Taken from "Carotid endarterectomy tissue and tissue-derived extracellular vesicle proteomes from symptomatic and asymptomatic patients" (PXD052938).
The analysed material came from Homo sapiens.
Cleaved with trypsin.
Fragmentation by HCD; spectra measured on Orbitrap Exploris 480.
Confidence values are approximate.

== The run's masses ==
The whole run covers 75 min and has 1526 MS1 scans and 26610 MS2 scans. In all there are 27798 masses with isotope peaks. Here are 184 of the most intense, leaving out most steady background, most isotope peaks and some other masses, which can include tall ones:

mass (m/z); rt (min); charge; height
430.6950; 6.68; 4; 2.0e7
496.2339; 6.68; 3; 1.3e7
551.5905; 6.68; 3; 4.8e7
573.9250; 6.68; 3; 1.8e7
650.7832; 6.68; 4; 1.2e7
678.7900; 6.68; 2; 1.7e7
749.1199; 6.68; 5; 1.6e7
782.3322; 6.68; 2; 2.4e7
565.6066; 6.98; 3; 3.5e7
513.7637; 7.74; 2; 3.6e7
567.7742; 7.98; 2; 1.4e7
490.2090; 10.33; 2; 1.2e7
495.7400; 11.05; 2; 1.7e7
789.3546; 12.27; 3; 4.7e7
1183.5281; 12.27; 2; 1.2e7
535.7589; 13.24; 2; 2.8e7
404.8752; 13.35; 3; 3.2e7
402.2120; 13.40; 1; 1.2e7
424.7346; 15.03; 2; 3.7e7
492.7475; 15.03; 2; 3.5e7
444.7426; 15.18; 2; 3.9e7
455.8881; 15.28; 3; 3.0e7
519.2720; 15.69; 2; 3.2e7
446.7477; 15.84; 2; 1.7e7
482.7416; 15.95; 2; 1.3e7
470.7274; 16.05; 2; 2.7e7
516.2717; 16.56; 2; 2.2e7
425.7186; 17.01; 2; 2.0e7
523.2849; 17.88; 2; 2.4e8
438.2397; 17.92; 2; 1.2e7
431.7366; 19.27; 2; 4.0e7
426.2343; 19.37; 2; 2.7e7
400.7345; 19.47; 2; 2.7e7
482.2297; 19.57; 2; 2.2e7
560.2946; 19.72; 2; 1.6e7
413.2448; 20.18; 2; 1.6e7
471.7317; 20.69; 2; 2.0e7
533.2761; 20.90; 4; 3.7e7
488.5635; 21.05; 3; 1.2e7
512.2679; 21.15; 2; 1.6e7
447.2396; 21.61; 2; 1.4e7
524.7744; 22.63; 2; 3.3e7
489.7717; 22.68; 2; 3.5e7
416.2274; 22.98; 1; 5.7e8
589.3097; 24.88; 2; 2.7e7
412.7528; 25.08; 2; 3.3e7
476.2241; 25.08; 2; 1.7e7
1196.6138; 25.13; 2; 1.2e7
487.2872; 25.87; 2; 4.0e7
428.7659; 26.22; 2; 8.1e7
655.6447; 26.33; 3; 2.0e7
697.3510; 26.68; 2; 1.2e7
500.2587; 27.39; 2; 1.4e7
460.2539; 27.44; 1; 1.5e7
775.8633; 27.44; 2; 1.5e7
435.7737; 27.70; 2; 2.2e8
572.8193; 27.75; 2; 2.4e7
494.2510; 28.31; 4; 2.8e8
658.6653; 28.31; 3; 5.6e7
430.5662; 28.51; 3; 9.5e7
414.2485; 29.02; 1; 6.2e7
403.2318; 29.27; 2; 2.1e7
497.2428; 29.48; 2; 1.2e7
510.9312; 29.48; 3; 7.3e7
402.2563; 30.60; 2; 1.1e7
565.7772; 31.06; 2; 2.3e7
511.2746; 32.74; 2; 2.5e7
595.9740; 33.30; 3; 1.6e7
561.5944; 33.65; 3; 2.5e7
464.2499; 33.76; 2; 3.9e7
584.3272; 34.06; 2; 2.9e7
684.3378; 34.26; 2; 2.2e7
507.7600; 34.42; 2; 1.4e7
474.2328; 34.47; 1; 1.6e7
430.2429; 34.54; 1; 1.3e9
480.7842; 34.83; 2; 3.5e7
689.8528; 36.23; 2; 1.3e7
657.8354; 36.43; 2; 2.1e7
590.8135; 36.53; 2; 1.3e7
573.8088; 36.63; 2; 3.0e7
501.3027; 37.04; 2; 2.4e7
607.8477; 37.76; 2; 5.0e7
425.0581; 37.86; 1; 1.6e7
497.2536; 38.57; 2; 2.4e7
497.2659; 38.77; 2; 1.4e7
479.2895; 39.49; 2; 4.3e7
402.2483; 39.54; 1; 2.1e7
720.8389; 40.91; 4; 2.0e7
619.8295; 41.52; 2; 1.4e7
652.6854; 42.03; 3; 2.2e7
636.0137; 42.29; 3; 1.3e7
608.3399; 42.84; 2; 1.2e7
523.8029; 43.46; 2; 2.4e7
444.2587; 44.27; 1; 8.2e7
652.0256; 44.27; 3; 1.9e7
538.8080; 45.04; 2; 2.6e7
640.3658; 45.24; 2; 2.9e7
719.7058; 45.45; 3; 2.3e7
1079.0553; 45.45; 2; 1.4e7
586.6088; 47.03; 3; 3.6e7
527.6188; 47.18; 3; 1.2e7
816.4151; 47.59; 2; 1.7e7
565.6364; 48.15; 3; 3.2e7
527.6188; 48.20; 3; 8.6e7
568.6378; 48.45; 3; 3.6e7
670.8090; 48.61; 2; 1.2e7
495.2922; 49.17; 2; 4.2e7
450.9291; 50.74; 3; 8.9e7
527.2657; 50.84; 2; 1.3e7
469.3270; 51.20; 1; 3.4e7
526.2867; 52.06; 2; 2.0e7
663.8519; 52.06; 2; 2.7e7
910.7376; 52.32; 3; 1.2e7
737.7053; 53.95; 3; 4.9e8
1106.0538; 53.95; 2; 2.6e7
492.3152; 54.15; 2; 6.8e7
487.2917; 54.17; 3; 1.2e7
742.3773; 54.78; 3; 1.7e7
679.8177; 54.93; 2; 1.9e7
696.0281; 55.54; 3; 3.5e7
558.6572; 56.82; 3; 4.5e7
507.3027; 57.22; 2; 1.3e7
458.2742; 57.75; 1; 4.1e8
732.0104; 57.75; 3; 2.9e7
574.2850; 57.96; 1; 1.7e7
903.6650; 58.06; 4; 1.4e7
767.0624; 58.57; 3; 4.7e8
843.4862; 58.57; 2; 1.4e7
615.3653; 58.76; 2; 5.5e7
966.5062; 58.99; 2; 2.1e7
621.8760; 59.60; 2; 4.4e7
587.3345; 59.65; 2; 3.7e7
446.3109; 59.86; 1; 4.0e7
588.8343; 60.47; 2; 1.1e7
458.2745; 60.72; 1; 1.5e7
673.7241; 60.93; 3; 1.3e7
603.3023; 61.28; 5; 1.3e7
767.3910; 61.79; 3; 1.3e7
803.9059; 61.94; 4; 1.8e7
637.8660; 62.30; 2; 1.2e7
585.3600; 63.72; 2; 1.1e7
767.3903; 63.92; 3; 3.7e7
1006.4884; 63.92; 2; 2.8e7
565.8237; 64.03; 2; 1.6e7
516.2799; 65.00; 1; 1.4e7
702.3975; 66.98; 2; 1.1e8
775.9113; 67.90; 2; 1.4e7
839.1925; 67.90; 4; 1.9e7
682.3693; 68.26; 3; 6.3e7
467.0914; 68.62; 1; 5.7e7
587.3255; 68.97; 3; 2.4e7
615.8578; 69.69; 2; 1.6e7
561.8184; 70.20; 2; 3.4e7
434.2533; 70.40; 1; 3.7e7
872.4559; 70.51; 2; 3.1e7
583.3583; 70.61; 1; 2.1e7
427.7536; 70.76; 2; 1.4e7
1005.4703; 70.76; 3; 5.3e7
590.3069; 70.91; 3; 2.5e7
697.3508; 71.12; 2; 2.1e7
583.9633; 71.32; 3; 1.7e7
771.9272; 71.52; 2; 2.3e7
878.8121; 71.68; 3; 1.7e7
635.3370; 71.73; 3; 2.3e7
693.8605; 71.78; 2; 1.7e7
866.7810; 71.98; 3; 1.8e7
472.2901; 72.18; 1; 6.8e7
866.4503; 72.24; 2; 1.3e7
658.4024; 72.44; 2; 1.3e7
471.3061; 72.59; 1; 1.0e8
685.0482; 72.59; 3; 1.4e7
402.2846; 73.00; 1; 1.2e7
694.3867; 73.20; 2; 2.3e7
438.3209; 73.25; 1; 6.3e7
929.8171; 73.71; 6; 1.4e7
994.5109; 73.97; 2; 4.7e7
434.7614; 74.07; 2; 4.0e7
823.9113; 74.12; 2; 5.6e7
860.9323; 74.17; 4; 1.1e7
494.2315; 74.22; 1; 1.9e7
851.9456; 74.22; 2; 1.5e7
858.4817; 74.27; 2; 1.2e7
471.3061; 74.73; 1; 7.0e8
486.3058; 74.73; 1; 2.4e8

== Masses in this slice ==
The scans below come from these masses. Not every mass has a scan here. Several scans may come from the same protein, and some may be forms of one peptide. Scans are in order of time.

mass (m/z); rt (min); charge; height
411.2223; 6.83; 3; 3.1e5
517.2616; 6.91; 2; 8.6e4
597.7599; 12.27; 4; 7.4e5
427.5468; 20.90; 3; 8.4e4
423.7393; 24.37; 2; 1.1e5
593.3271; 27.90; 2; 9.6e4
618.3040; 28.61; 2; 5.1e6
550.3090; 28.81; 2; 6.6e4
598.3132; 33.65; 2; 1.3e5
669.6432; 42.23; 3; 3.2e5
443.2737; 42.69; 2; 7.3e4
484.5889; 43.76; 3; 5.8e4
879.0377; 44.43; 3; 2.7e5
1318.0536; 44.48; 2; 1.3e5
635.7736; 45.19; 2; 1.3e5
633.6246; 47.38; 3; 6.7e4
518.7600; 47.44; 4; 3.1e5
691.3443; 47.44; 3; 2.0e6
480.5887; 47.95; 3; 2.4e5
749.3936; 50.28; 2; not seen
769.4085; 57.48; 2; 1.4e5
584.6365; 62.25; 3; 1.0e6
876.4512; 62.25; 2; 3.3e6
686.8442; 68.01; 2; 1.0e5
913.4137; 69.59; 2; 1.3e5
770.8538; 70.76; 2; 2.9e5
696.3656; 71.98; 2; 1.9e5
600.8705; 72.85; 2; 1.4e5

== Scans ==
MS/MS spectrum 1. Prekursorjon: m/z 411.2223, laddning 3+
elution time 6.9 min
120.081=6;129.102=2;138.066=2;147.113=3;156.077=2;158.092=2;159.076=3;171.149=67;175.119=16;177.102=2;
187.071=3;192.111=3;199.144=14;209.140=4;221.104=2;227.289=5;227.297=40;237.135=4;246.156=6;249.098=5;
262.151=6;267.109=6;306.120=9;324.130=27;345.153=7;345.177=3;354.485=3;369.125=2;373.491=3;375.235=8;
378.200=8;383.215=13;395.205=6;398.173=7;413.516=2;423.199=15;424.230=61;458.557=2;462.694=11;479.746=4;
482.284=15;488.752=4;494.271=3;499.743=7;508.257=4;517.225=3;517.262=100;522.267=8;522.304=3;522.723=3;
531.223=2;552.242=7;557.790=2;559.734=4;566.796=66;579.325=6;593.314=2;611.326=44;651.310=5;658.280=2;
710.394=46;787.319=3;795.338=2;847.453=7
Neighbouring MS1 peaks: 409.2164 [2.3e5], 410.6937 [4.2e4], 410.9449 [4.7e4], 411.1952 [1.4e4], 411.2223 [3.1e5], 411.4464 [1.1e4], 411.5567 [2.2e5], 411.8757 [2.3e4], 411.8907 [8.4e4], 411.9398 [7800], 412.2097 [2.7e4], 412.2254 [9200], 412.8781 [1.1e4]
Peak labels: 158.092 [y1-NH3]; 159.076 [int GE-CO]; 171.149 [a2]; 175.119 [y1]; 187.071 [int GE]; 192.111 [y3 2+]; 199.144 [b2]; 209.140 [int HV-CO]; 237.135 [int HV]; 246.156 [y2]; 306.120 [int GEH-H2O]; 324.130 [int GEH]; 345.177 [y9 3+]; 378.200 [y10 3+]; 383.215 [y3]; 423.199 [int VGEH]; 424.230 [y7 2+]; 479.746 [y8-H2O 2+]; 482.284 [y4]; 488.752 [y8 2+]; 494.271 [a5]; 508.257 [y9-H2O 2+]; 517.262 [y9 2+]; 522.267 [b5]; 557.790 [y10-H2O 2+]; 566.796 [y10 2+]; 593.314 [y5-H2O]; 611.326 [y5]; 710.394 [y6]; 847.453 [y7]
Candidate sequences:
1. VVGEHVEVHAR, confident, 99%
Protein: Heat shock protein beta-6 (HSPB6, O14558)
Further peaks fit a co-eluting peptide: HEERQDEHGFISR [z=4] - 262.151 [y2]; 267.109 [b2]; 375.235 [y3]; 522.304 [y4]; 579.325 [y5]; 795.338 [b6]

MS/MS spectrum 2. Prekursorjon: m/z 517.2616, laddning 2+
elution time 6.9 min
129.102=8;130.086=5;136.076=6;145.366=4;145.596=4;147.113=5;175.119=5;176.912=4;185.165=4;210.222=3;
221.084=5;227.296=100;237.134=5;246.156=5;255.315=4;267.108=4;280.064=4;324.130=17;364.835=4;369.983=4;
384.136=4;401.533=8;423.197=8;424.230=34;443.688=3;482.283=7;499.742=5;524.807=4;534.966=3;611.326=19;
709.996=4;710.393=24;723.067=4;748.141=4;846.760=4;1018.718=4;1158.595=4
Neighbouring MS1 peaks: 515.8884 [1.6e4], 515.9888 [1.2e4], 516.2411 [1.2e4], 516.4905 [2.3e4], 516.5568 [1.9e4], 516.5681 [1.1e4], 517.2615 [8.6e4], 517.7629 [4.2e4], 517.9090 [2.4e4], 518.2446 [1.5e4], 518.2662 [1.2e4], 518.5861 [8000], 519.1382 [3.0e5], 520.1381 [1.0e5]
Relative to scan 1, this peptide measures about 198.14 Da lighter. Shared peaks include scan 1's y1, y2, y4, y5, y6 and y7 2+. Shifted by that mass: scan 1's b5 to 324.130 (b3 here).
Peak labels: 175.119 [y1]; 246.156 [y2]; 324.130 [b3]; 423.197 [b4]; 424.230 [y7 2+]; 482.283 [y4]; 611.326 [y5]; 710.393 [y6]
Candidate sequences:
1. GEHVEVHAR, confident, 99%
Protein: Heat shock protein beta-6 (HSPB6, O14558)

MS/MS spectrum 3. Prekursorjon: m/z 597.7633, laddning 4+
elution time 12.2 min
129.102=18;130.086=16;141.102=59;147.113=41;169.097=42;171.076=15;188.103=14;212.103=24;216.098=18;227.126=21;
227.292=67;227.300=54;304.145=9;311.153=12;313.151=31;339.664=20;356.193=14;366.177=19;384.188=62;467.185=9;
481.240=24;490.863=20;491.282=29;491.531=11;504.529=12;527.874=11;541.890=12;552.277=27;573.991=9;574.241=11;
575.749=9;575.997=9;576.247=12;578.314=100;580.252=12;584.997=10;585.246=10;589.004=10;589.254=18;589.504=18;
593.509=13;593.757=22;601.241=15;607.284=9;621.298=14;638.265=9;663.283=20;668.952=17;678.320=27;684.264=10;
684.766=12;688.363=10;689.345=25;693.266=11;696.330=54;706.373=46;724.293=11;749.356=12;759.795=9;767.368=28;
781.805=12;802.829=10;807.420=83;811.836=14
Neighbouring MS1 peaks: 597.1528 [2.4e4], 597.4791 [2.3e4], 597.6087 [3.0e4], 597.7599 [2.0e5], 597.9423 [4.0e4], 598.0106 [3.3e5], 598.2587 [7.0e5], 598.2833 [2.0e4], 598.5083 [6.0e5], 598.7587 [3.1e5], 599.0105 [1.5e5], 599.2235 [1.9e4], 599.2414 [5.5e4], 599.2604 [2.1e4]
Peak labels: 129.102 [y1-H2O]; 130.086 [y1-NH3]; 141.102 [a2]; 147.113 [y1]; 169.097 [b2]; 188.103 [int NT-CO]; 212.103 [int PN]; 216.098 [int NT]; 313.151 [int PNT]; 356.193 [a4]; 366.177 [b4-H2O]; 384.188 [b4]; 481.240 [b5]; 491.282 [y5]; 552.277 [b6]; 578.314 [y6]; 593.509 [precursor-NH3 4+]; 593.757 [precursor-NH3 4+ isotope]; 621.298 [b7-H2O]; 678.320 [b8-H2O]; 688.363 [y7-H2O]; 689.345 [y7-NH3]; 696.330 [b8]; 706.373 [y7]; 749.356 [b9-H2O]; 767.368 [b9]; 802.829 [y16-NH3 2+]; 807.420 [y8]
Candidate sequences:
1. APNTPASGANGDGSM[Oxidation]SQTQSGSTVK + a sodium ion in place of a proton (+21.982 Da) (site open), tentative, 40%
Protein: Protease 1 (P15636, Achromobacter lyticus), a common contaminant, if the peptide is right

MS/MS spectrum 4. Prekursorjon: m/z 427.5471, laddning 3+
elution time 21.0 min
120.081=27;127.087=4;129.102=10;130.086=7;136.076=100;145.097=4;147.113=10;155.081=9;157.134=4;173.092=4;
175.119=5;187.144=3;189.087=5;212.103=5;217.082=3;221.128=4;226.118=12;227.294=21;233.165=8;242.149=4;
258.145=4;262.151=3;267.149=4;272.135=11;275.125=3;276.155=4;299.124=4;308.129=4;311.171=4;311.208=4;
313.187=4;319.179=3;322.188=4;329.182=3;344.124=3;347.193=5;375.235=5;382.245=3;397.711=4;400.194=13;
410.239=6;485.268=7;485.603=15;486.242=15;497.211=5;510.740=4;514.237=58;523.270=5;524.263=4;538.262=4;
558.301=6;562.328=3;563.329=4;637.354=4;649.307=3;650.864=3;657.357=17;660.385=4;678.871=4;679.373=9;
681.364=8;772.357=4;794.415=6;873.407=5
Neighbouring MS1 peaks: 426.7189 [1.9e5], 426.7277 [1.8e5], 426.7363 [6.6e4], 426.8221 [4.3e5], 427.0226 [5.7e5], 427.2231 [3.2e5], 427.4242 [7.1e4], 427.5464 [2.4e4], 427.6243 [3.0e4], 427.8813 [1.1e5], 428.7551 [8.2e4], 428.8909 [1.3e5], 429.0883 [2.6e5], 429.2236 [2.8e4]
Peak labels: 120.081 [Imm-F]; 129.102 [y1-H2O]; 130.086 [y1-NH3]; 147.113 [y1]; 233.165 [a2]; 510.740 [y9 2+]; 772.357 [y7]; 873.407 [y8]
Candidate sequences:
1. LFFTNGEHTSK, tentative, 60%
Protein: Apolipoprotein B-100 (APOB, P04114), if the peptide is right

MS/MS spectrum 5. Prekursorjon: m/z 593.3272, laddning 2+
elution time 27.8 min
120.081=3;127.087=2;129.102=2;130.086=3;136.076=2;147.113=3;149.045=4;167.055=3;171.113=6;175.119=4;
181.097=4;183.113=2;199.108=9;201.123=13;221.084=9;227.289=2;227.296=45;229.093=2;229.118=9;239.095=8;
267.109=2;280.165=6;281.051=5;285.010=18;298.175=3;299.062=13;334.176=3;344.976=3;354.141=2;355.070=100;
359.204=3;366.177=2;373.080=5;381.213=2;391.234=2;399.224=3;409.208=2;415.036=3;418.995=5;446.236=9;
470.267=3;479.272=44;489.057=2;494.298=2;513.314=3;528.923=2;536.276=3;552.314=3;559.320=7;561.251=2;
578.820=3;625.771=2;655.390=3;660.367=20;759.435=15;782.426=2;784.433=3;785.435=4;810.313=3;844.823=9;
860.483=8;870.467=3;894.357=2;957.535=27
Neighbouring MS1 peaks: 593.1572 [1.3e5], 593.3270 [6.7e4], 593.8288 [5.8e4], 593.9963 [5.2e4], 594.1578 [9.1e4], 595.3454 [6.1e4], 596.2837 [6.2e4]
Peak labels: 175.119 [y1]; 201.123 [a2]; 229.118 [b2]; 280.165 [y5 2+]; 298.175 [a3]; 359.204 [y3]; 399.224 [int PTVT]; 409.208 [b4-H2O]; 446.236 [y4]; 470.267 [y9-H2O 2+]; 479.272 [y9 2+]; 559.320 [y5]; 660.367 [y6]; 759.435 [y7]; 860.483 [y8]; 957.535 [y9]
Candidate sequences:
1. VEPTVTISPSR, confident, 99%
Protein: HLA class II histocompatibility antigen, DQ beta 1 chain (HLA-DQB1, P01920) (or a close relative)

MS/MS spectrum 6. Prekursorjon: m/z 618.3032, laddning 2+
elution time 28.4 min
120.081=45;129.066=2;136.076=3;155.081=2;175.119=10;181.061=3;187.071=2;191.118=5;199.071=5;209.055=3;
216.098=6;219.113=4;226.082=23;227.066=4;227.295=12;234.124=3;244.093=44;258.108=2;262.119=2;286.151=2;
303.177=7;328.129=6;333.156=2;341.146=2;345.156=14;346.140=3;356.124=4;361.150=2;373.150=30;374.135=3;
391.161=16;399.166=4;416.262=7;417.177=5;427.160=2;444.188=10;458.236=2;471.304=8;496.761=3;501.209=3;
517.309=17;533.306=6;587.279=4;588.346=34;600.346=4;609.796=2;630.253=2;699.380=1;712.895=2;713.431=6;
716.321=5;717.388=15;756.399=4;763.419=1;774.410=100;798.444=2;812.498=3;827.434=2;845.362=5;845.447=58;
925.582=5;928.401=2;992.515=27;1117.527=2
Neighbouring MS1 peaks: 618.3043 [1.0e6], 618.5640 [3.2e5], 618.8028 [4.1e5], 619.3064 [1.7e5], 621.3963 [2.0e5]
Peak labels: 120.081 [Imm-F]; 129.066 [int AG]; 175.119 [y1]; 187.071 [int GE]; 191.118 [int FA-CO]; 216.098 [a2]; 219.113 [int FA]; 226.082 [b2-H2O]; 227.066 [b2-NH3]; 234.124 [int NF-CO]; 244.093 [b2]; 258.108 [int AGE]; 262.119 [int NF]; 286.151 [y2-NH3]; 303.177 [y2]; 333.156 [int NFA]; 373.150 [b3-H2O]; 374.135 [b3-NH3]; 391.161 [b3]; 416.262 [y3]; 444.188 [b4-H2O]; 496.761 [y9 2+]; 501.209 [b5-H2O]; 517.309 [y4]; 588.346 [y5]; 609.796 [precursor-NH3 2+]; 630.253 [b6-H2O]; 699.380 [y6-H2O]; 717.388 [y6]; 756.399 [y7-H2O]; 774.410 [y7]; 827.434 [y8-H2O]; 845.447 [y8]; 992.515 [y9]
Candidate sequences:
1. ENFAGEATLQR, confident, 99%
Protein: Apolipoprotein B-100 (APOB, P04114)

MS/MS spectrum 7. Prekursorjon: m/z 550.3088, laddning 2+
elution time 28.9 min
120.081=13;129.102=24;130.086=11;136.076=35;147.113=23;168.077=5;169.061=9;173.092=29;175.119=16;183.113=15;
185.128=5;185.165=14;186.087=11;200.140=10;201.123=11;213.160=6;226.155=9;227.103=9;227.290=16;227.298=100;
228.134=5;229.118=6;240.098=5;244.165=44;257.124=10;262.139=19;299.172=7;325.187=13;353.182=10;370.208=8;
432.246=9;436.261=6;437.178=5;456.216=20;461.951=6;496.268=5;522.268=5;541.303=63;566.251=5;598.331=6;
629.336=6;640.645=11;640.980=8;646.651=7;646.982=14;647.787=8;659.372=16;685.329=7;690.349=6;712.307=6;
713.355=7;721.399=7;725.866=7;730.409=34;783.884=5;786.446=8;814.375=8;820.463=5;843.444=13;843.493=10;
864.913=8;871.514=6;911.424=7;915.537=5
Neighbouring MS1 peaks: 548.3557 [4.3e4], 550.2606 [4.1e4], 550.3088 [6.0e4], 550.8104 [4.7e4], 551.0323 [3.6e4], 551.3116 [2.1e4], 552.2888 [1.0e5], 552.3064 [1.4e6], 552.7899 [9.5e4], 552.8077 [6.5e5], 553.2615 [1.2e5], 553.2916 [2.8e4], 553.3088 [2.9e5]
Peak labels: 129.102 [y1-H2O]; 130.086 [y1-NH3]; 147.113 [y1]; 168.077 [b2-H2O]; 169.061 [b2-NH3]; 186.087 [b2]; 240.098 [b3-NH3]; 257.124 [b3]; 262.139 [y2]; 299.172 [int LAN]; 353.182 [b4-NH3]; 370.208 [b4]; 432.246 [y4]; 541.303 [precursor-H2O 2+]; 659.372 [y6]; 721.399 [b8-H2O]; 730.409 [y7]; 820.463 [b9-H2O]; 843.493 [y8]
Candidate sequences:
1. QGALANIAVDK, confident, 99%
Protein: HLA class II histocompatibility antigen, DR alpha chain (HLA-DRA, P01903)

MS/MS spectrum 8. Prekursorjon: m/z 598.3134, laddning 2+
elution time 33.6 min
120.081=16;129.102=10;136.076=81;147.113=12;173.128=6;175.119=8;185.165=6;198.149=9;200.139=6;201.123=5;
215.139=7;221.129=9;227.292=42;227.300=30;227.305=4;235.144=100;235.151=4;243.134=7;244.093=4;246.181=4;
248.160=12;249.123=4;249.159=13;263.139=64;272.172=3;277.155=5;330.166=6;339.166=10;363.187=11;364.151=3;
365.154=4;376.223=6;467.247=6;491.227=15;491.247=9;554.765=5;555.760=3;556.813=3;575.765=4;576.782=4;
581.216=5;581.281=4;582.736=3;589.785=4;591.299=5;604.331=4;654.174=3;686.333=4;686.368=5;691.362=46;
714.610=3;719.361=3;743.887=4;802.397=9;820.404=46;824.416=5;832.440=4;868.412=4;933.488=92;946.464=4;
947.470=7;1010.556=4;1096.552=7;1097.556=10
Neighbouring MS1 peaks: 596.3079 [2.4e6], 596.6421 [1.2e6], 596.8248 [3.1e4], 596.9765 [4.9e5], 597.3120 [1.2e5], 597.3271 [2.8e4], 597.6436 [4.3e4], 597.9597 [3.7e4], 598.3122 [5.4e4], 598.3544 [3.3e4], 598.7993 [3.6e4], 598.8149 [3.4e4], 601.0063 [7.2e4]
Peak labels: 129.102 [y1-H2O]; 136.076 [Imm-Y]; 147.113 [y1]; 173.128 [int SL-CO]; 201.123 [int SL]; 215.139 [int LE-CO]; 235.144 [a2]; 243.134 [int LE]; 244.093 [int QD]; 248.160 [y2]; 249.159 [int YL-CO]; 263.139 [b2]; 277.155 [int YL]; 330.166 [int LES]; 363.187 [y3]; 376.223 [b3]; 467.247 [y8 2+]; 491.247 [y4]; 604.331 [y5]; 691.362 [y6]; 802.397 [y7-H2O]; 820.404 [y7]; 933.488 [y8]; 1096.552 [y9]
Candidate sequences:
1. VYLESLQDTK, confident, 99%
Protein: Apolipoprotein B-100 (APOB, P04114)

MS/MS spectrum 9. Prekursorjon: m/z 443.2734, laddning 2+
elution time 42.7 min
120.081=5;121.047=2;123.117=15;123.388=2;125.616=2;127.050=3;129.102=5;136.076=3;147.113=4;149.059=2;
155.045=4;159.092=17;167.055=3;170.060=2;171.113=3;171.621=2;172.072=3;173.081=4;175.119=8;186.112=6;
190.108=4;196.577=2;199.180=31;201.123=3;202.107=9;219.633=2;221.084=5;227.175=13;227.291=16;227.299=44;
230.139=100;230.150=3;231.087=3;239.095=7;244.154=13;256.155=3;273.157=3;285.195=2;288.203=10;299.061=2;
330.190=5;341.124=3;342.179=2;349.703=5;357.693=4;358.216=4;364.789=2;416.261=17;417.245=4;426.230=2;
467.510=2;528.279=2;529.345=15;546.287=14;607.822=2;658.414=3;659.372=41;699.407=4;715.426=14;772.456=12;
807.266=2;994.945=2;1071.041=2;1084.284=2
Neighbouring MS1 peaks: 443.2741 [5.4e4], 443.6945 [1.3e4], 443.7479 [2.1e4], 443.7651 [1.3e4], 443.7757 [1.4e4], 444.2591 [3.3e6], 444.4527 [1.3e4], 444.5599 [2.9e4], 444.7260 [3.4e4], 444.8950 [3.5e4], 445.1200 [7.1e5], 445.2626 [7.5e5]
Peak labels: 175.119 [y1]; 199.180 [a2]; 227.175 [b2]; 288.203 [y2]; 330.190 [y5 2+]; 417.245 [y3]; 528.279 [y4-H2O]; 546.287 [y4]; 659.372 [y5]; 772.456 [y6]
Candidate sequences:
1. ILIEELR, fairly confident, 90%
Protein: N-acetyl-D-glucosamine kinase (NAGK, Q9UJ70) (or a close relative)

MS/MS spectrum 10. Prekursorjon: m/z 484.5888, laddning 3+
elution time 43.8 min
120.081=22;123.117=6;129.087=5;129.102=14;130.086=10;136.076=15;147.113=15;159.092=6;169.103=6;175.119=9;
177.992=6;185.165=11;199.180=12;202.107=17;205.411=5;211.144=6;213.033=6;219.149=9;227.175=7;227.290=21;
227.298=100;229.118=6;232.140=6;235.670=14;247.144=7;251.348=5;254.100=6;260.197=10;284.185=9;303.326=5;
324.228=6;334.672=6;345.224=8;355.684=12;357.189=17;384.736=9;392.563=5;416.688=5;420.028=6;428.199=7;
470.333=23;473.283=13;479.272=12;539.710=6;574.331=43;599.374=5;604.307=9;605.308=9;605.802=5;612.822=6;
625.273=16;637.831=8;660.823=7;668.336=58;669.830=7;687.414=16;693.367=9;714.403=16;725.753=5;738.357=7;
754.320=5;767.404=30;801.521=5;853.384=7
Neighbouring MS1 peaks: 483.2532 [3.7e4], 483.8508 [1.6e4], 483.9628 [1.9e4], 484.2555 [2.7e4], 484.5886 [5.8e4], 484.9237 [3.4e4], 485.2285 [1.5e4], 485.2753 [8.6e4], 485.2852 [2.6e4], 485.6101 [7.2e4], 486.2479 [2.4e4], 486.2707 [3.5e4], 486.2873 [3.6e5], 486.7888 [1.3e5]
Peak labels: 129.102 [y1-H2O]; 130.086 [y1-NH3]; 147.113 [y1]; 159.092 [Imm-W]; 229.118 [b2]; 235.670 [y4 2+]; 260.197 [y2]; 324.228 [int PLL]; 470.333 [y4]; 599.374 [y5]; 625.273 [b5]; 668.336 [y11-NH3 2+]; 714.403 [y6]; 738.357 [b6]; 853.384 [b7]
Candidate sequences:
1. VEHW[Oxidation]GLDEPLLK, leaning, 65%
2. VEH[Oxidation]WGLDEPLLK, doubtful, 10%
Protein: HLA class II histocompatibility antigen, DR alpha chain (HLA-DRA, P01903) (or a close relative), if the peptide is right

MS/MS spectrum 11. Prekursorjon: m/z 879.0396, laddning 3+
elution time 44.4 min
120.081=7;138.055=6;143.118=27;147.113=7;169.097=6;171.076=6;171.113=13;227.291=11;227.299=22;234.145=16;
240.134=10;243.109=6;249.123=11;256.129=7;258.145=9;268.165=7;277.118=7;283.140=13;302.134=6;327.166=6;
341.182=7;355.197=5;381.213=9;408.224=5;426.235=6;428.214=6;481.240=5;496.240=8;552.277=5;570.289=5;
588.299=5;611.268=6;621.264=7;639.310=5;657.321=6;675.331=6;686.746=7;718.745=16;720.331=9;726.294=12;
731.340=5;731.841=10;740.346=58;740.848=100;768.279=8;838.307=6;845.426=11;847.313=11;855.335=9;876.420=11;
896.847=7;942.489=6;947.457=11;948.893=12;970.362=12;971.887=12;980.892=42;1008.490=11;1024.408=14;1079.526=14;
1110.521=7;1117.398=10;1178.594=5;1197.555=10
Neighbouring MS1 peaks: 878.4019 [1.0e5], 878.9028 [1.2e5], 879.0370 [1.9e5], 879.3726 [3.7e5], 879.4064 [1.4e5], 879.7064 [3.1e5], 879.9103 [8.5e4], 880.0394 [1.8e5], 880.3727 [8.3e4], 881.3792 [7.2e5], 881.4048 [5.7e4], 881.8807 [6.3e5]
Peak labels: 120.081 [Imm-F]; 143.118 [a2]; 147.113 [y1]; 169.097 [int PA]; 171.113 [b2]; 234.145 [y2]; 240.134 [b3-H2O]; 256.129 [int ASP]; 258.145 [b3]; 268.165 [int PAV]; 327.166 [int AASP]; 341.182 [b4-H2O]; 355.197 [int SPAV]; 381.213 [y3]; 426.235 [int PAVGT]; 428.214 [b5-H2O]; 496.240 [y4]; 570.289 [b7-H2O]; 588.299 [b7]; 611.268 [y5]; 657.321 [b8-H2O]; 675.331 [b8]; 686.746 [y12-CH4SO 2+]; 718.745 [y12 2+]; 726.294 [y6]; 768.279 [y13 2+]; 838.307 [y7-NH3]; 847.313 [y15 2+]; 855.335 [y7]; 896.847 [y16 2+]; 942.489 [b11]; 948.893 [y18-CH4SO 2+]; 970.362 [y8]; 971.887 [y18-H2O 2+]; 980.892 [y18 2+]; 1024.408 [y19 2+]; 1117.398 [y9]
Candidate sequences:
1. GISTSAASPAVGTVGM[Oxidation]DM[Oxidation]DEDDDFSK, confident, 99%
Protein: Apolipoprotein B-100 (APOB, P04114)
Further peaks fit a co-eluting peptide: TAEYDVAYGESHLFR [z=2] - 302.134 [b3]; 845.426 [y7]; 1008.490 [y8]; 1079.526 [y9]; 1178.594 [y10]

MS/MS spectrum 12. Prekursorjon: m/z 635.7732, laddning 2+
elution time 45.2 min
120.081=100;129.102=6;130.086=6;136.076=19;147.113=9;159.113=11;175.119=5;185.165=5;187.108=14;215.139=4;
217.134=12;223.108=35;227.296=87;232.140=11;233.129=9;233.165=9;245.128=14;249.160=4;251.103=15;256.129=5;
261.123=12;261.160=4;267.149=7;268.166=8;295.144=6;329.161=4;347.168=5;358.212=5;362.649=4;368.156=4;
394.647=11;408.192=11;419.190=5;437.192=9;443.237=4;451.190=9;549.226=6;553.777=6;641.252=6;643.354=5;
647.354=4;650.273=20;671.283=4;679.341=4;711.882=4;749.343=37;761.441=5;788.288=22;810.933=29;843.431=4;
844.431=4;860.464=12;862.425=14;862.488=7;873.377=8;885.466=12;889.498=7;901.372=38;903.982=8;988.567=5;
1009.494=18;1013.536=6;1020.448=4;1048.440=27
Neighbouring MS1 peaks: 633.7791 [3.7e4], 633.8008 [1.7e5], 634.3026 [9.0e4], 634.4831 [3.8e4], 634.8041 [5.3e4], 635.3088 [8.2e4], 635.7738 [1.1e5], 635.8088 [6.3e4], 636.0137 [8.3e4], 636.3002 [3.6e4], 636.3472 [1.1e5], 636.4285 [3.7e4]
Peak labels: 120.081 [Imm-F]; 223.108 [y2]; 368.156 [b3]; 394.647 [b7 2+]; 408.192 [int M[Oxidation]LF]; 451.190 [b8 2+]; 641.252 [b6]; 788.288 [b7]; 873.377 [a8]; 901.372 [b8]; 1020.448 [a9]; 1048.440 [b9]
Candidate sequences:
1. TEHGSEM[Oxidation]LFFG, confident, 99%
Protein: Apolipoprotein B-100 (APOB, P04114)

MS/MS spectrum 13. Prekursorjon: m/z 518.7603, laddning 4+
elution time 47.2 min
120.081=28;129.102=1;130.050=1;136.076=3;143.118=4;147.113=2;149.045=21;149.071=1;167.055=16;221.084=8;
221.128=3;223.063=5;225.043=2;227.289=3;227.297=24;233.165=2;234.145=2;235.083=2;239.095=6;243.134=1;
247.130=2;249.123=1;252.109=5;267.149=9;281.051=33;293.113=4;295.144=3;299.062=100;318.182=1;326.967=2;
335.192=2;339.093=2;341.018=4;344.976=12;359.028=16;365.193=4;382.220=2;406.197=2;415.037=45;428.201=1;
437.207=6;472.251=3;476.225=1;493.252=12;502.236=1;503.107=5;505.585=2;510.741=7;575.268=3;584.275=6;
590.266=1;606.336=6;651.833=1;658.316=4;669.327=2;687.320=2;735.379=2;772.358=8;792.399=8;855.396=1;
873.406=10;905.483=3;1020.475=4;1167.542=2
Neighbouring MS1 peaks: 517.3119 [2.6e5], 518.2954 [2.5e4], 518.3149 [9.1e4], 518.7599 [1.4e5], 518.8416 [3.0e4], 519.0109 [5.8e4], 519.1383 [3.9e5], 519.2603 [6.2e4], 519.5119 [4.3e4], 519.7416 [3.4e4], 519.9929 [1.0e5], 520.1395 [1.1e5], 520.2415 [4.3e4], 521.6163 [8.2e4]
Peak labels: 120.081 [Imm-F]; 129.102 [y1-H2O]; 147.113 [y1]; 234.145 [y2]; 235.083 [b2-NH3]; 247.130 [b4 2+]; 252.109 [b2]; 318.182 [int GLF]; 335.192 [y3]; 365.193 [b3]; 428.201 [y8-H2O 2+]; 437.207 [y8 2+]; 472.251 [y4]; 476.225 [b4-NH3]; 493.252 [b4]; 510.741 [y9 2+]; 575.268 [y10-H2O 2+]; 584.275 [y10 2+]; 606.336 [b5]; 658.316 [y6]; 669.327 [y12 2+]; 735.379 [b6]; 772.358 [y7]; 792.399 [b7]; 855.396 [y8-H2O]; 873.406 [y8]; 905.483 [b8]; 1020.475 [y9]; 1167.542 [y10]
Candidate sequences:
1. NHLQLEGLFFTNGEHTSK, confident, 99%
Protein: Apolipoprotein B-100 (APOB, P04114)

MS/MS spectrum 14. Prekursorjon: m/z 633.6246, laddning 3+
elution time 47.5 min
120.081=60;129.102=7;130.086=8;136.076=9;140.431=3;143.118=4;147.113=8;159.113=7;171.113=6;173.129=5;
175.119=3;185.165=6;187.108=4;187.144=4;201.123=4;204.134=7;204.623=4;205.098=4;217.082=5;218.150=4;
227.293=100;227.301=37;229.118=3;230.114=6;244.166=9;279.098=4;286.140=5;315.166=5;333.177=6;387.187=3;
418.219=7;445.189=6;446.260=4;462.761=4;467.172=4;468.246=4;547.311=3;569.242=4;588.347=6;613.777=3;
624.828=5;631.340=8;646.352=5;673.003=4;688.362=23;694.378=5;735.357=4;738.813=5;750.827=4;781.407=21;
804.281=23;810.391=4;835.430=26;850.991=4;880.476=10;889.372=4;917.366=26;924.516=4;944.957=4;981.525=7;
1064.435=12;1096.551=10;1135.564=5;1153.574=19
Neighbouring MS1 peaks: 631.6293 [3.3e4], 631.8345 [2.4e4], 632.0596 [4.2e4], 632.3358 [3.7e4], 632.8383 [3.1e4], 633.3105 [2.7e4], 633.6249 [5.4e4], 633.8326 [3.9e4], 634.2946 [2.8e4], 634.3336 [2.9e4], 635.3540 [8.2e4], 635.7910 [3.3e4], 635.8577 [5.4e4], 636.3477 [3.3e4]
Peak labels: 120.081 [Imm-F]; 129.102 [y1-H2O]; 130.086 [y1-NH3]; 147.113 [y1]; 187.108 [y2-NH3]; 204.134 [y2]; 315.166 [y3-H2O]; 333.177 [y3]; 418.219 [y8 2+]; 446.260 [y4]; 631.340 [y6]; 688.362 [y7]; 804.281 [b7]; 835.430 [y8]; 889.372 [a8]; 917.366 [b8]; 1064.435 [b9]
Candidate sequences:
1. TEH[Oxidation]GSEM[Oxidation]LFFGNAIEGK, leaning, 70%
Protein: Apolipoprotein B-100 (APOB, P04114), if the peptide is right

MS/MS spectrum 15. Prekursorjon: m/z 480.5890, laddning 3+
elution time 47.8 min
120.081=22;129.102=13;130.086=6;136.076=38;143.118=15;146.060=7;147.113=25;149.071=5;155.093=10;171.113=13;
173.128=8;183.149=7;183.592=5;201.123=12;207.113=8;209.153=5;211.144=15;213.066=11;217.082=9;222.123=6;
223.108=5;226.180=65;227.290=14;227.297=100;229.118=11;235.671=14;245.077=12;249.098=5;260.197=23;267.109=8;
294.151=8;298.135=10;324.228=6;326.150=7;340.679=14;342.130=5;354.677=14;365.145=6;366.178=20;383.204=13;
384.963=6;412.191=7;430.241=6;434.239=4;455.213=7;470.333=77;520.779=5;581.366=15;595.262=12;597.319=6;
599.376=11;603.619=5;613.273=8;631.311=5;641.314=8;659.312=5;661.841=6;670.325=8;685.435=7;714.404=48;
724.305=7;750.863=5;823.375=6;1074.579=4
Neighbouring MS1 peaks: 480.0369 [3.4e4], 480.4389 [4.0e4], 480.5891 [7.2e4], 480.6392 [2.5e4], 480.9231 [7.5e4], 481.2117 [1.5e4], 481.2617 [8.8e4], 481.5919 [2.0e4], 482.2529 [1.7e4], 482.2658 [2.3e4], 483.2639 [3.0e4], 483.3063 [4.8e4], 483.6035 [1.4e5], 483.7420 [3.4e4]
Peak labels: 129.102 [y1-H2O]; 130.086 [y1-NH3]; 147.113 [y1]; 183.592 [b3 2+]; 201.123 [a2]; 229.118 [b2]; 235.671 [y4 2+]; 260.197 [y2]; 298.135 [b5-H2O 2+]; 324.228 [int PLL]; 342.130 [int DEP]; 354.677 [b6-H2O 2+]; 366.178 [b3]; 412.191 [b7-H2O 2+]; 455.213 [int LDEP]; 470.333 [y4]; 581.366 [y5-H2O]; 595.262 [b5-H2O]; 597.319 [y10-H2O 2+]; 599.376 [y5]; 613.273 [b5]; 661.841 [y11-H2O 2+]; 714.404 [y6]; 823.375 [b7-H2O]; 1074.579 [y9]
Candidate sequences:
1. VEHW[Trp->Kynurenin]GLDEPLLK, fairly confident, 90%
Protein: HLA class II histocompatibility antigen, DR alpha chain (HLA-DRA, P01903) (or a close relative)

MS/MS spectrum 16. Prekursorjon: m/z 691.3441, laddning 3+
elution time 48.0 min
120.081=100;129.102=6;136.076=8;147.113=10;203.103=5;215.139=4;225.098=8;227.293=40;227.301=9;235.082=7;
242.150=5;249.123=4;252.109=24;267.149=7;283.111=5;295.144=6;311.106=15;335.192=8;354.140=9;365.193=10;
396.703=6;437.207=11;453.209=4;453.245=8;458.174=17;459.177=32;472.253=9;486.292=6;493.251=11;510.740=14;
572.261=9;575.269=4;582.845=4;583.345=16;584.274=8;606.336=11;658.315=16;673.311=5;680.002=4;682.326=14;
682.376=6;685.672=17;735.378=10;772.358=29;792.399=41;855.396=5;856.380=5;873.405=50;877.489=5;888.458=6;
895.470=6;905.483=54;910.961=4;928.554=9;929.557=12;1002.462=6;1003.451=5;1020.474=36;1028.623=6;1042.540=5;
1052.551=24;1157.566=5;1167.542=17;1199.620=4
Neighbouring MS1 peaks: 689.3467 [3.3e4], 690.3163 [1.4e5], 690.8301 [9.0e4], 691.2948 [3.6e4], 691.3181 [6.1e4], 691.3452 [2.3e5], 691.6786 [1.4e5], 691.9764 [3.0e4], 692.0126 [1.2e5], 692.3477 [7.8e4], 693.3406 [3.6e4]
Same neutral mass as scan 13, in a different charge state. The peaks in common include scan 13's y6, y7, y8, y8 2+, y9, y9 2+, y10 and y10 2+.
Peak labels: 120.081 [Imm-F]; 129.102 [y1-H2O]; 147.113 [y1]; 235.082 [b2-NH3]; 242.150 [int LQ]; 249.123 [int FT]; 252.109 [b2]; 267.149 [int FF-CO]; 295.144 [int FF]; 335.192 [y3]; 365.193 [b3]; 396.703 [b7 2+]; 437.207 [y8 2+]; 453.245 [b8 2+]; 472.253 [y4]; 493.251 [b4]; 510.740 [y9 2+]; 575.269 [y10-H2O 2+]; 584.274 [y10 2+]; 606.336 [b5]; 658.315 [y6]; 685.672 [precursor-NH3 3+]; 735.378 [b6]; 772.358 [y7]; 792.399 [b7]; 855.396 [y8-H2O]; 856.380 [y8-NH3]; 873.405 [y8]; 877.489 [a8]; 888.458 [b8-NH3]; 905.483 [b8]; 910.961 [y16 2+]; 1002.462 [y9-H2O]; 1003.451 [y9-NH3]; 1020.474 [y9]; 1052.551 [b9]; 1167.542 [y10]; 1199.620 [b10]
Candidate sequences:
1. NHLQLEGLFFTNGEHTSK, confident, 99%
Protein: Apolipoprotein B-100 (APOB, P04114)

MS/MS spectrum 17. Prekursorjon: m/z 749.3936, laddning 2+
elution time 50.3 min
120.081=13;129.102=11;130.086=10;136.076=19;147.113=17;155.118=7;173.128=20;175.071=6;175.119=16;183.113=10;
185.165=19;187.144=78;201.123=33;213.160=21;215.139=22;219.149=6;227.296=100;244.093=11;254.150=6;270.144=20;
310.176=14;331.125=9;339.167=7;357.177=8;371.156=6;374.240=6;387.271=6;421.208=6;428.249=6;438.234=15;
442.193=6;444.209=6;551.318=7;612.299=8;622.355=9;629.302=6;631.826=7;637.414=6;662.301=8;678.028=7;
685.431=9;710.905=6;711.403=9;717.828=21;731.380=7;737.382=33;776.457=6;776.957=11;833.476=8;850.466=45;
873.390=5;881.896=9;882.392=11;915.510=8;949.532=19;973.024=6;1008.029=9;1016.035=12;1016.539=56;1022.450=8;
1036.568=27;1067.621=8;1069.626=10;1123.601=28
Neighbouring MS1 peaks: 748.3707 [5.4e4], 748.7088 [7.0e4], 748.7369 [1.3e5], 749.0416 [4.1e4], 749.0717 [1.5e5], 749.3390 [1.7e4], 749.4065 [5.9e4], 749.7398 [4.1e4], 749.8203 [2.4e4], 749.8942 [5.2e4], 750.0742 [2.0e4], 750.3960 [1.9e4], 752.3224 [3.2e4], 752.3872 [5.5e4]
Peak labels: 129.102 [y1-H2O]; 130.086 [y1-NH3]; 136.076 [Imm-Y]; 147.113 [y1]; 173.128 [a2]; 183.113 [b2-H2O]; 201.123 [b2]; 270.144 [b3-H2O]; 310.176 [y2]; 357.177 [b4-H2O]; 421.208 [y3-NH3]; 438.234 [y3]; 444.209 [b5-H2O]; 551.318 [y4]; 622.355 [y5]; 737.382 [y6]; 850.466 [y7]; 949.532 [y8]; 1036.568 [y9]; 1123.601 [y10]
Candidate sequences:
1. LSSSSSVIDALQYK, confident, 99%
Protein: Apolipoprotein B-100 (APOB, P04114)

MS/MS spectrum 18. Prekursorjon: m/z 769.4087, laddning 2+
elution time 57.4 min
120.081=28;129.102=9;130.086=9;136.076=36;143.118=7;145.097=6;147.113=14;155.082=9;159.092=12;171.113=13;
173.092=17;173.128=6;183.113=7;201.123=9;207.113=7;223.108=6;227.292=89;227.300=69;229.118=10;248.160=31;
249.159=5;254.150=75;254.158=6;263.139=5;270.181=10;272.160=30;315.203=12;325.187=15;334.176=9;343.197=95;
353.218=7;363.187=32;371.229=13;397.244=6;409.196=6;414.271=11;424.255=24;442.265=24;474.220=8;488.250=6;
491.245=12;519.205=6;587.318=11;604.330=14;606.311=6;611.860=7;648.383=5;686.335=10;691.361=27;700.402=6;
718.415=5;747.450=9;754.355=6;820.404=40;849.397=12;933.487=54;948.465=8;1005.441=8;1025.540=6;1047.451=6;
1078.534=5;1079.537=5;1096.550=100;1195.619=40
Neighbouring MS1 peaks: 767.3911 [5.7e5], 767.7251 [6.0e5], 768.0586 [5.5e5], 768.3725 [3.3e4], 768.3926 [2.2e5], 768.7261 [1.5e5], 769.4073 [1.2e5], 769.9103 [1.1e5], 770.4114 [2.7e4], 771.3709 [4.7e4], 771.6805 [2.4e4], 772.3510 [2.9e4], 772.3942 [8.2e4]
Compared with scan 8, this peptide measures about 342.19 Da heavier. Shared peaks include that scan's y2, y3, y4, y5, y6, y7, y8 and y9. Shifted by that mass: that scan's b3 to 718.415 (b7 here).
Peak labels: 129.102 [y1-H2O]; 130.086 [y1-NH3]; 136.076 [Imm-Y]; 143.118 [int VA-CO]; 145.097 [a2]; 147.113 [y1]; 155.082 [b2-H2O]; 171.113 [int VA]; 173.092 [b2]; 173.128 [int TV-CO]; 183.113 [int TV-H2O]; 201.123 [int TV]; 248.160 [y2]; 254.150 [b3-H2O]; 263.139 [int VY]; 270.181 [int VAV]; 272.160 [b3]; 315.203 [a4]; 325.187 [b4-H2O]; 334.176 [int AVY]; 343.197 [b4]; 363.187 [y3]; 371.229 [int TVAV]; 414.271 [a5]; 424.255 [b5-H2O]; 442.265 [b5]; 474.220 [y4-NH3]; 491.245 [y4]; 587.318 [b6-H2O]; 604.330 [y5]; 691.361 [y6]; 700.402 [b7-H2O]; 718.415 [b7]; 820.404 [y7]; 933.487 [y8]; 1078.534 [y9-H2O]; 1079.537 [y9-H2O isotope]; 1096.550 [y9]; 1195.619 [y10]
Candidate sequences:
1. ATVAVYLESLQDTK, confident, 99%
Protein: Apolipoprotein B-100 (APOB, P04114)

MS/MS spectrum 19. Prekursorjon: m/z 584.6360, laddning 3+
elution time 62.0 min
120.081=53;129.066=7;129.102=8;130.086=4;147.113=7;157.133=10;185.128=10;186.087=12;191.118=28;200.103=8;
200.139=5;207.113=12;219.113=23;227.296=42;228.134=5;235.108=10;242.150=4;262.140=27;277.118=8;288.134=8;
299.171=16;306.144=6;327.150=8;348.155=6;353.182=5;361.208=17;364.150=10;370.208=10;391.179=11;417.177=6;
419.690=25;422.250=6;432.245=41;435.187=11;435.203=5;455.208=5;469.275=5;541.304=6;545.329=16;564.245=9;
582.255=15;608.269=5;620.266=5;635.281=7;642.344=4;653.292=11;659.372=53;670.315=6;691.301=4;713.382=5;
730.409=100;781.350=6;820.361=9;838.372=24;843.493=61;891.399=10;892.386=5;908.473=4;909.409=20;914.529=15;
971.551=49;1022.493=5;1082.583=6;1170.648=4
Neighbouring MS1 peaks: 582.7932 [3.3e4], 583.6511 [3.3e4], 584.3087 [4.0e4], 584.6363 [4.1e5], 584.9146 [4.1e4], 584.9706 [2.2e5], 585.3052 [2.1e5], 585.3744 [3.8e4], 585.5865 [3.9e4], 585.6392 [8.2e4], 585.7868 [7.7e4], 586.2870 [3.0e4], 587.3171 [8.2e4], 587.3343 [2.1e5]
Relative to scan 7, the neutral mass is about 652.28 Da heavier. Recurring here: scan 7's y1, y2, y4, y6, y7 and y8. Moved by the same mass: scan 7's b2 to 838.372 (b8 here), b3 to 909.409 (b9 here), b4 to 1022.493 (b10 here).
Peak labels: 120.081 [Imm-F]; 129.066 [int GA]; 129.102 [y1-H2O]; 130.086 [y1-NH3]; 147.113 [y1]; 157.133 [int AL-CO]; 185.128 [int AL]; 186.087 [int QG]; 191.118 [a2]; 200.103 [int AQ]; 200.139 [int NI-CO]; 207.113 [int SF-CO]; 219.113 [b2]; 228.134 [int NI]; 235.108 [int SF]; 242.150 [int GAL]; 262.140 [y2]; 277.118 [int FE]; 288.134 [b3-H2O]; 299.171 [int LAN]; 306.144 [b3]; 348.155 [int FEA]; 361.208 [y3]; 364.150 [int SFE]; 370.208 [int QGAL]; 422.250 [y8 2+]; 432.245 [y4]; 435.187 [int ASFE]; 435.203 [b4-H2O]; 541.304 [y11-H2O 2+]; 545.329 [y5]; 564.245 [b5-H2O]; 582.255 [b5]; 635.281 [b6-H2O]; 642.344 [y6-NH3]; 653.292 [b6]; 659.372 [y6]; 713.382 [y7-NH3]; 730.409 [y7]; 781.350 [b7]; 820.361 [b8-H2O]; 838.372 [b8]; 843.493 [y8]; 891.399 [b9-H2O]; 892.386 [b9-NH3]; 909.409 [b9]; 914.529 [y9]; 971.551 [y10]; 1022.493 [b10]; 1082.583 [y11-NH3]; 1170.648 [y12]
Candidate sequences:
1. FASFEAQGALANIAVDK, confident, 99%
Protein: HLA class II histocompatibility antigen, DR alpha chain (HLA-DRA, P01903)

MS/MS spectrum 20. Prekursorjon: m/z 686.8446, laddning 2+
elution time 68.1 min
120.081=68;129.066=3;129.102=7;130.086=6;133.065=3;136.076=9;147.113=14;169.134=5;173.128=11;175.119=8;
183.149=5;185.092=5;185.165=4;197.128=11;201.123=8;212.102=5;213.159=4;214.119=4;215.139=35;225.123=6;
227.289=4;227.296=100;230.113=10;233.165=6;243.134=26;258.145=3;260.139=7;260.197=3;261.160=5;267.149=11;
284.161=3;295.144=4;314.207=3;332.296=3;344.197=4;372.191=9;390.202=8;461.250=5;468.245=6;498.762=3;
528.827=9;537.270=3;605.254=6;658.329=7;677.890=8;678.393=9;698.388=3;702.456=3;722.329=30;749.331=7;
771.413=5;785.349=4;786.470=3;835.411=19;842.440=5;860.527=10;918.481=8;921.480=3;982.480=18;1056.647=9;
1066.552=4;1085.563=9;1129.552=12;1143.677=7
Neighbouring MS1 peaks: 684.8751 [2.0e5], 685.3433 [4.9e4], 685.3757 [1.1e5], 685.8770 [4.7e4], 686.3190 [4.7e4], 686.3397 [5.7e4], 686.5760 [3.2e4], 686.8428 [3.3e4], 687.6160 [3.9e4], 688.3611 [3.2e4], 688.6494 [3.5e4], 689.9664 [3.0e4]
Peak labels: 120.081 [Imm-F]; 129.102 [y1-H2O]; 130.086 [y1-NH3]; 147.113 [y1]; 215.139 [a2]; 225.123 [b2-H2O]; 233.165 [int LF-CO]; 243.134 [b2]; 258.145 [y2-NH3]; 261.160 [int LF]; 267.149 [int FF-CO]; 295.144 [int FF]; 372.191 [b3-H2O]; 390.202 [b3]; 461.250 [y3]; 537.270 [b4]; 658.329 [y5-CH4SO]; 722.329 [y5]; 771.413 [y6-CH4SO]; 835.411 [y6]; 918.481 [y7-CH4SO]; 982.480 [y7]; 1129.552 [y8]
Candidate sequences:
1. ELFFINM[Oxidation]WQK picked at isotope +1, confident, 99%
Protein: Integrin alpha-9 (ITGA9, Q13797)

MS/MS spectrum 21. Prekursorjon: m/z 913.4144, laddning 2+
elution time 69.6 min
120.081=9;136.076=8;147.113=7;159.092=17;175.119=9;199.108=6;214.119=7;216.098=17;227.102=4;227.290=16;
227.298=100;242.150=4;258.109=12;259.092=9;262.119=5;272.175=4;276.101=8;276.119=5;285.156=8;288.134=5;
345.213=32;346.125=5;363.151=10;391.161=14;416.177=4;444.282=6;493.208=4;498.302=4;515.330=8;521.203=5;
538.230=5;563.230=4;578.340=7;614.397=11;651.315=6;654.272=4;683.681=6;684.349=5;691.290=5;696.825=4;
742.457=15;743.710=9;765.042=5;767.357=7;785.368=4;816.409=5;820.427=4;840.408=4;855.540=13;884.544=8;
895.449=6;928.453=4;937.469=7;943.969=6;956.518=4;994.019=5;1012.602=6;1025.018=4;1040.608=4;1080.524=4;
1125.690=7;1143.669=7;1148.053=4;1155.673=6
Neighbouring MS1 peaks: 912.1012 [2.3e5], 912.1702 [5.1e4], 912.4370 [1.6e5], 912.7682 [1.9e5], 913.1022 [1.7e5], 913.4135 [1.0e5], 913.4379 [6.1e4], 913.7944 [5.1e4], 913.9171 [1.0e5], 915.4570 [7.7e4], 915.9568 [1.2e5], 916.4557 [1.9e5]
Peak labels: 120.081 [Imm-F]; 258.109 [y2-H2O]; 259.092 [y2-NH3]; 262.119 [b2]; 276.119 [y2]; 346.125 [y3-NH3]; 363.151 [y3]; 391.161 [b3]; 416.177 [y4-H2O]; 521.203 [b4-NH3]; 538.230 [b4]; 563.230 [y5]; 651.315 [b5]; 691.290 [y6]
Candidate sequences:
1. FNEFIQNELQEASQE, confident, 99%
Protein: Apolipoprotein B-100 (APOB, P04114)

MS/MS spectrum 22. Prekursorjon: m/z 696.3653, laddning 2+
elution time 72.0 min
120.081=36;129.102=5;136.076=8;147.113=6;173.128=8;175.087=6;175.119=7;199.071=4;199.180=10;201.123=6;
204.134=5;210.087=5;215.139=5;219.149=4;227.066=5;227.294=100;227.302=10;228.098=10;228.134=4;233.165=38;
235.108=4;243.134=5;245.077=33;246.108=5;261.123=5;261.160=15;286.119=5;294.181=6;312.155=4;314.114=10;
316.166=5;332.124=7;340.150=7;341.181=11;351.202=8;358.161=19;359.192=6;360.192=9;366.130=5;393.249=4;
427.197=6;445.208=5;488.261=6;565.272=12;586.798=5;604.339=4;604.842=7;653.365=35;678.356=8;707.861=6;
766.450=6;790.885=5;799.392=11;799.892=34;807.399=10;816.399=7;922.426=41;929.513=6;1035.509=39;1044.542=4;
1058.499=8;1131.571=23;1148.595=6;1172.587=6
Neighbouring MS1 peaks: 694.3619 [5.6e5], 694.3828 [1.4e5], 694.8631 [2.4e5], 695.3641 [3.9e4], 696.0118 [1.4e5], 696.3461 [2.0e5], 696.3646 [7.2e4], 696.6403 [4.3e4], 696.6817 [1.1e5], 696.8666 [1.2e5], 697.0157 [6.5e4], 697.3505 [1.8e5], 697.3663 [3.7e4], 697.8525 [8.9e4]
Peak labels: 120.081 [Imm-F]; 129.102 [y1-H2O]; 136.076 [Imm-Y]; 147.113 [y1]; 233.165 [a2]; 261.160 [b2]; 294.181 [y2]; 360.192 [int PYV]; 366.130 [int SDY]; 393.249 [y3]; 445.208 [b4-H2O]; 653.365 [y5]; 766.450 [y6]; 929.513 [y7]; 1044.542 [y8]; 1131.571 [y9]
Candidate sequences:
1. IFSDYIPYVFK, confident, 99%
Protein: Apolipoprotein B-100 (APOB, P04114)

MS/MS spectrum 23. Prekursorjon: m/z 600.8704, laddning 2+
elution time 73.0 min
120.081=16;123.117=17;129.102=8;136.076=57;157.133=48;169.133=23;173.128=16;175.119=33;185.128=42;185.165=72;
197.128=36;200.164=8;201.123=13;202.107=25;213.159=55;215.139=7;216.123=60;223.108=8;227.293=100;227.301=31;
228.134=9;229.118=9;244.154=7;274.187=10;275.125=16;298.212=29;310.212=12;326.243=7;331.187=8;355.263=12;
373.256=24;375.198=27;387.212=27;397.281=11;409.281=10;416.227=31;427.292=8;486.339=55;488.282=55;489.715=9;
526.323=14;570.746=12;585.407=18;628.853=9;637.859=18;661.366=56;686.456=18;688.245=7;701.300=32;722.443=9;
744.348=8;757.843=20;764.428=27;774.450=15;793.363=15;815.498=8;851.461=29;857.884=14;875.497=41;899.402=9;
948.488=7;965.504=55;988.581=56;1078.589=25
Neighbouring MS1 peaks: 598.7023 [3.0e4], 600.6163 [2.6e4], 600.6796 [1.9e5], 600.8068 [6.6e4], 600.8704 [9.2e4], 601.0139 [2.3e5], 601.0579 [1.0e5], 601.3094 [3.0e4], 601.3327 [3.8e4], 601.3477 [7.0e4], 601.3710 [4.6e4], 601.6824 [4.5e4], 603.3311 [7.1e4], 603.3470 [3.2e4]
Peak labels: 120.081 [Imm-F]; 175.119 [y1]; 185.165 [a2]; 213.159 [b2]; 326.243 [b3]; 331.187 [y5 2+]; 409.281 [b4-H2O]; 427.292 [b4]; 661.366 [y5]; 774.450 [y6]; 875.497 [y7]; 988.581 [y8]
Candidate sequences:
1. LVITLPFELR, confident, 99%
Protein: Apolipoprotein B-100 (APOB, P04114)

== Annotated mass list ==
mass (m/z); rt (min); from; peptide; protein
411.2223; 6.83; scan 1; VVGEHVEVHAR; HSPB6
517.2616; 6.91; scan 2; GEHVEVHAR; HSPB6
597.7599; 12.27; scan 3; APNTPASGANGDGSM[Oxidation]SQTQSGSTVK + a sodium ion in place of a proton (+21.982 Da) (site open) (only a guess); Protease 1 (P15636) of Achromobacter lyticus, a contaminant, if the peptide is right
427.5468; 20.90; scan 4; LFFTNGEHTSK (uncertain); APOB, if the peptide is right
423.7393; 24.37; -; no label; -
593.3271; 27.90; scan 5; VEPTVTISPSR; HLA-DQB1 (or a close relative)
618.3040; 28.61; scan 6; ENFAGEATLQR; APOB
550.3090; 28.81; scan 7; QGALANIAVDK; HLA-DRA
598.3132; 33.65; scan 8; VYLESLQDTK; APOB
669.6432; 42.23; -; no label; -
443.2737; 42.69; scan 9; ILIEELR; NAGK (or a close relative)
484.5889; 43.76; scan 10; VEHW[Oxidation]GLDEPLLK (uncertain); HLA-DRA (or a close relative), if the peptide is right
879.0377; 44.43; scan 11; GISTSAASPAVGTVGM[Oxidation]DM[Oxidation]DEDDDFSK; APOB
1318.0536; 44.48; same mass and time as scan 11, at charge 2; GISTSAASPAVGTVGM[Oxidation]DM[Oxidation]DEDDDFSK; APOB
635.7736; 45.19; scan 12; TEHGSEM[Oxidation]LFFG; APOB
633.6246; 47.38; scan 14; TEH[Oxidation]GSEM[Oxidation]LFFGNAIEGK (uncertain); APOB, if the peptide is right
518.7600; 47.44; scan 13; NHLQLEGLFFTNGEHTSK; APOB
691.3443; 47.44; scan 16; NHLQLEGLFFTNGEHTSK; APOB
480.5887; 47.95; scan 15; VEHW[Trp->Kynurenin]GLDEPLLK; HLA-DRA (or a close relative)
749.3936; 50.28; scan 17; LSSSSSVIDALQYK; APOB
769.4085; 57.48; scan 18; ATVAVYLESLQDTK; APOB
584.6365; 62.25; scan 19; FASFEAQGALANIAVDK; HLA-DRA
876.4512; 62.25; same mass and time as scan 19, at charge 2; FASFEAQGALANIAVDK; HLA-DRA
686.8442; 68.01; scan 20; ELFFINM[Oxidation]WQK picked at isotope +1; ITGA9
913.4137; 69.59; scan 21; FNEFIQNELQEASQE; APOB
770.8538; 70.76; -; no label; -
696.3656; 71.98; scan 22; IFSDYIPYVFK; APOB
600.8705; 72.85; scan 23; LVITLPFELR; APOB

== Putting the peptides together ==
- Scans 1 and 2: 2 peptides of Heat shock protein beta-6 (HSPB6, O14558). These scans cover residues 92-102 of its 160 residues.
- Scans 6, 8, 11, 12, 13, 16, 17, 18, 21, 22 and 23: 10 peptides of Apolipoprotein B-100 (APOB, P04114). These scans cover residues 2475-2488, 2837-2847, 3367-3380, 3548-3558, 3569-3586, 3996-4021, 4249-4258, 4336-4346 and 4359-4373 of its 4563 residues. Scans 4 and 14 may belong here too.
- Scans 7, 15 and 19: 3 peptides of HLA class II histocompatibility antigen, DR alpha chain (HLA-DRA, P01903). These scans cover residues 76-92 and 190-201 of its 254 residues. 1 of the peptides could also come from a close relative. Scan 10 may belong here too.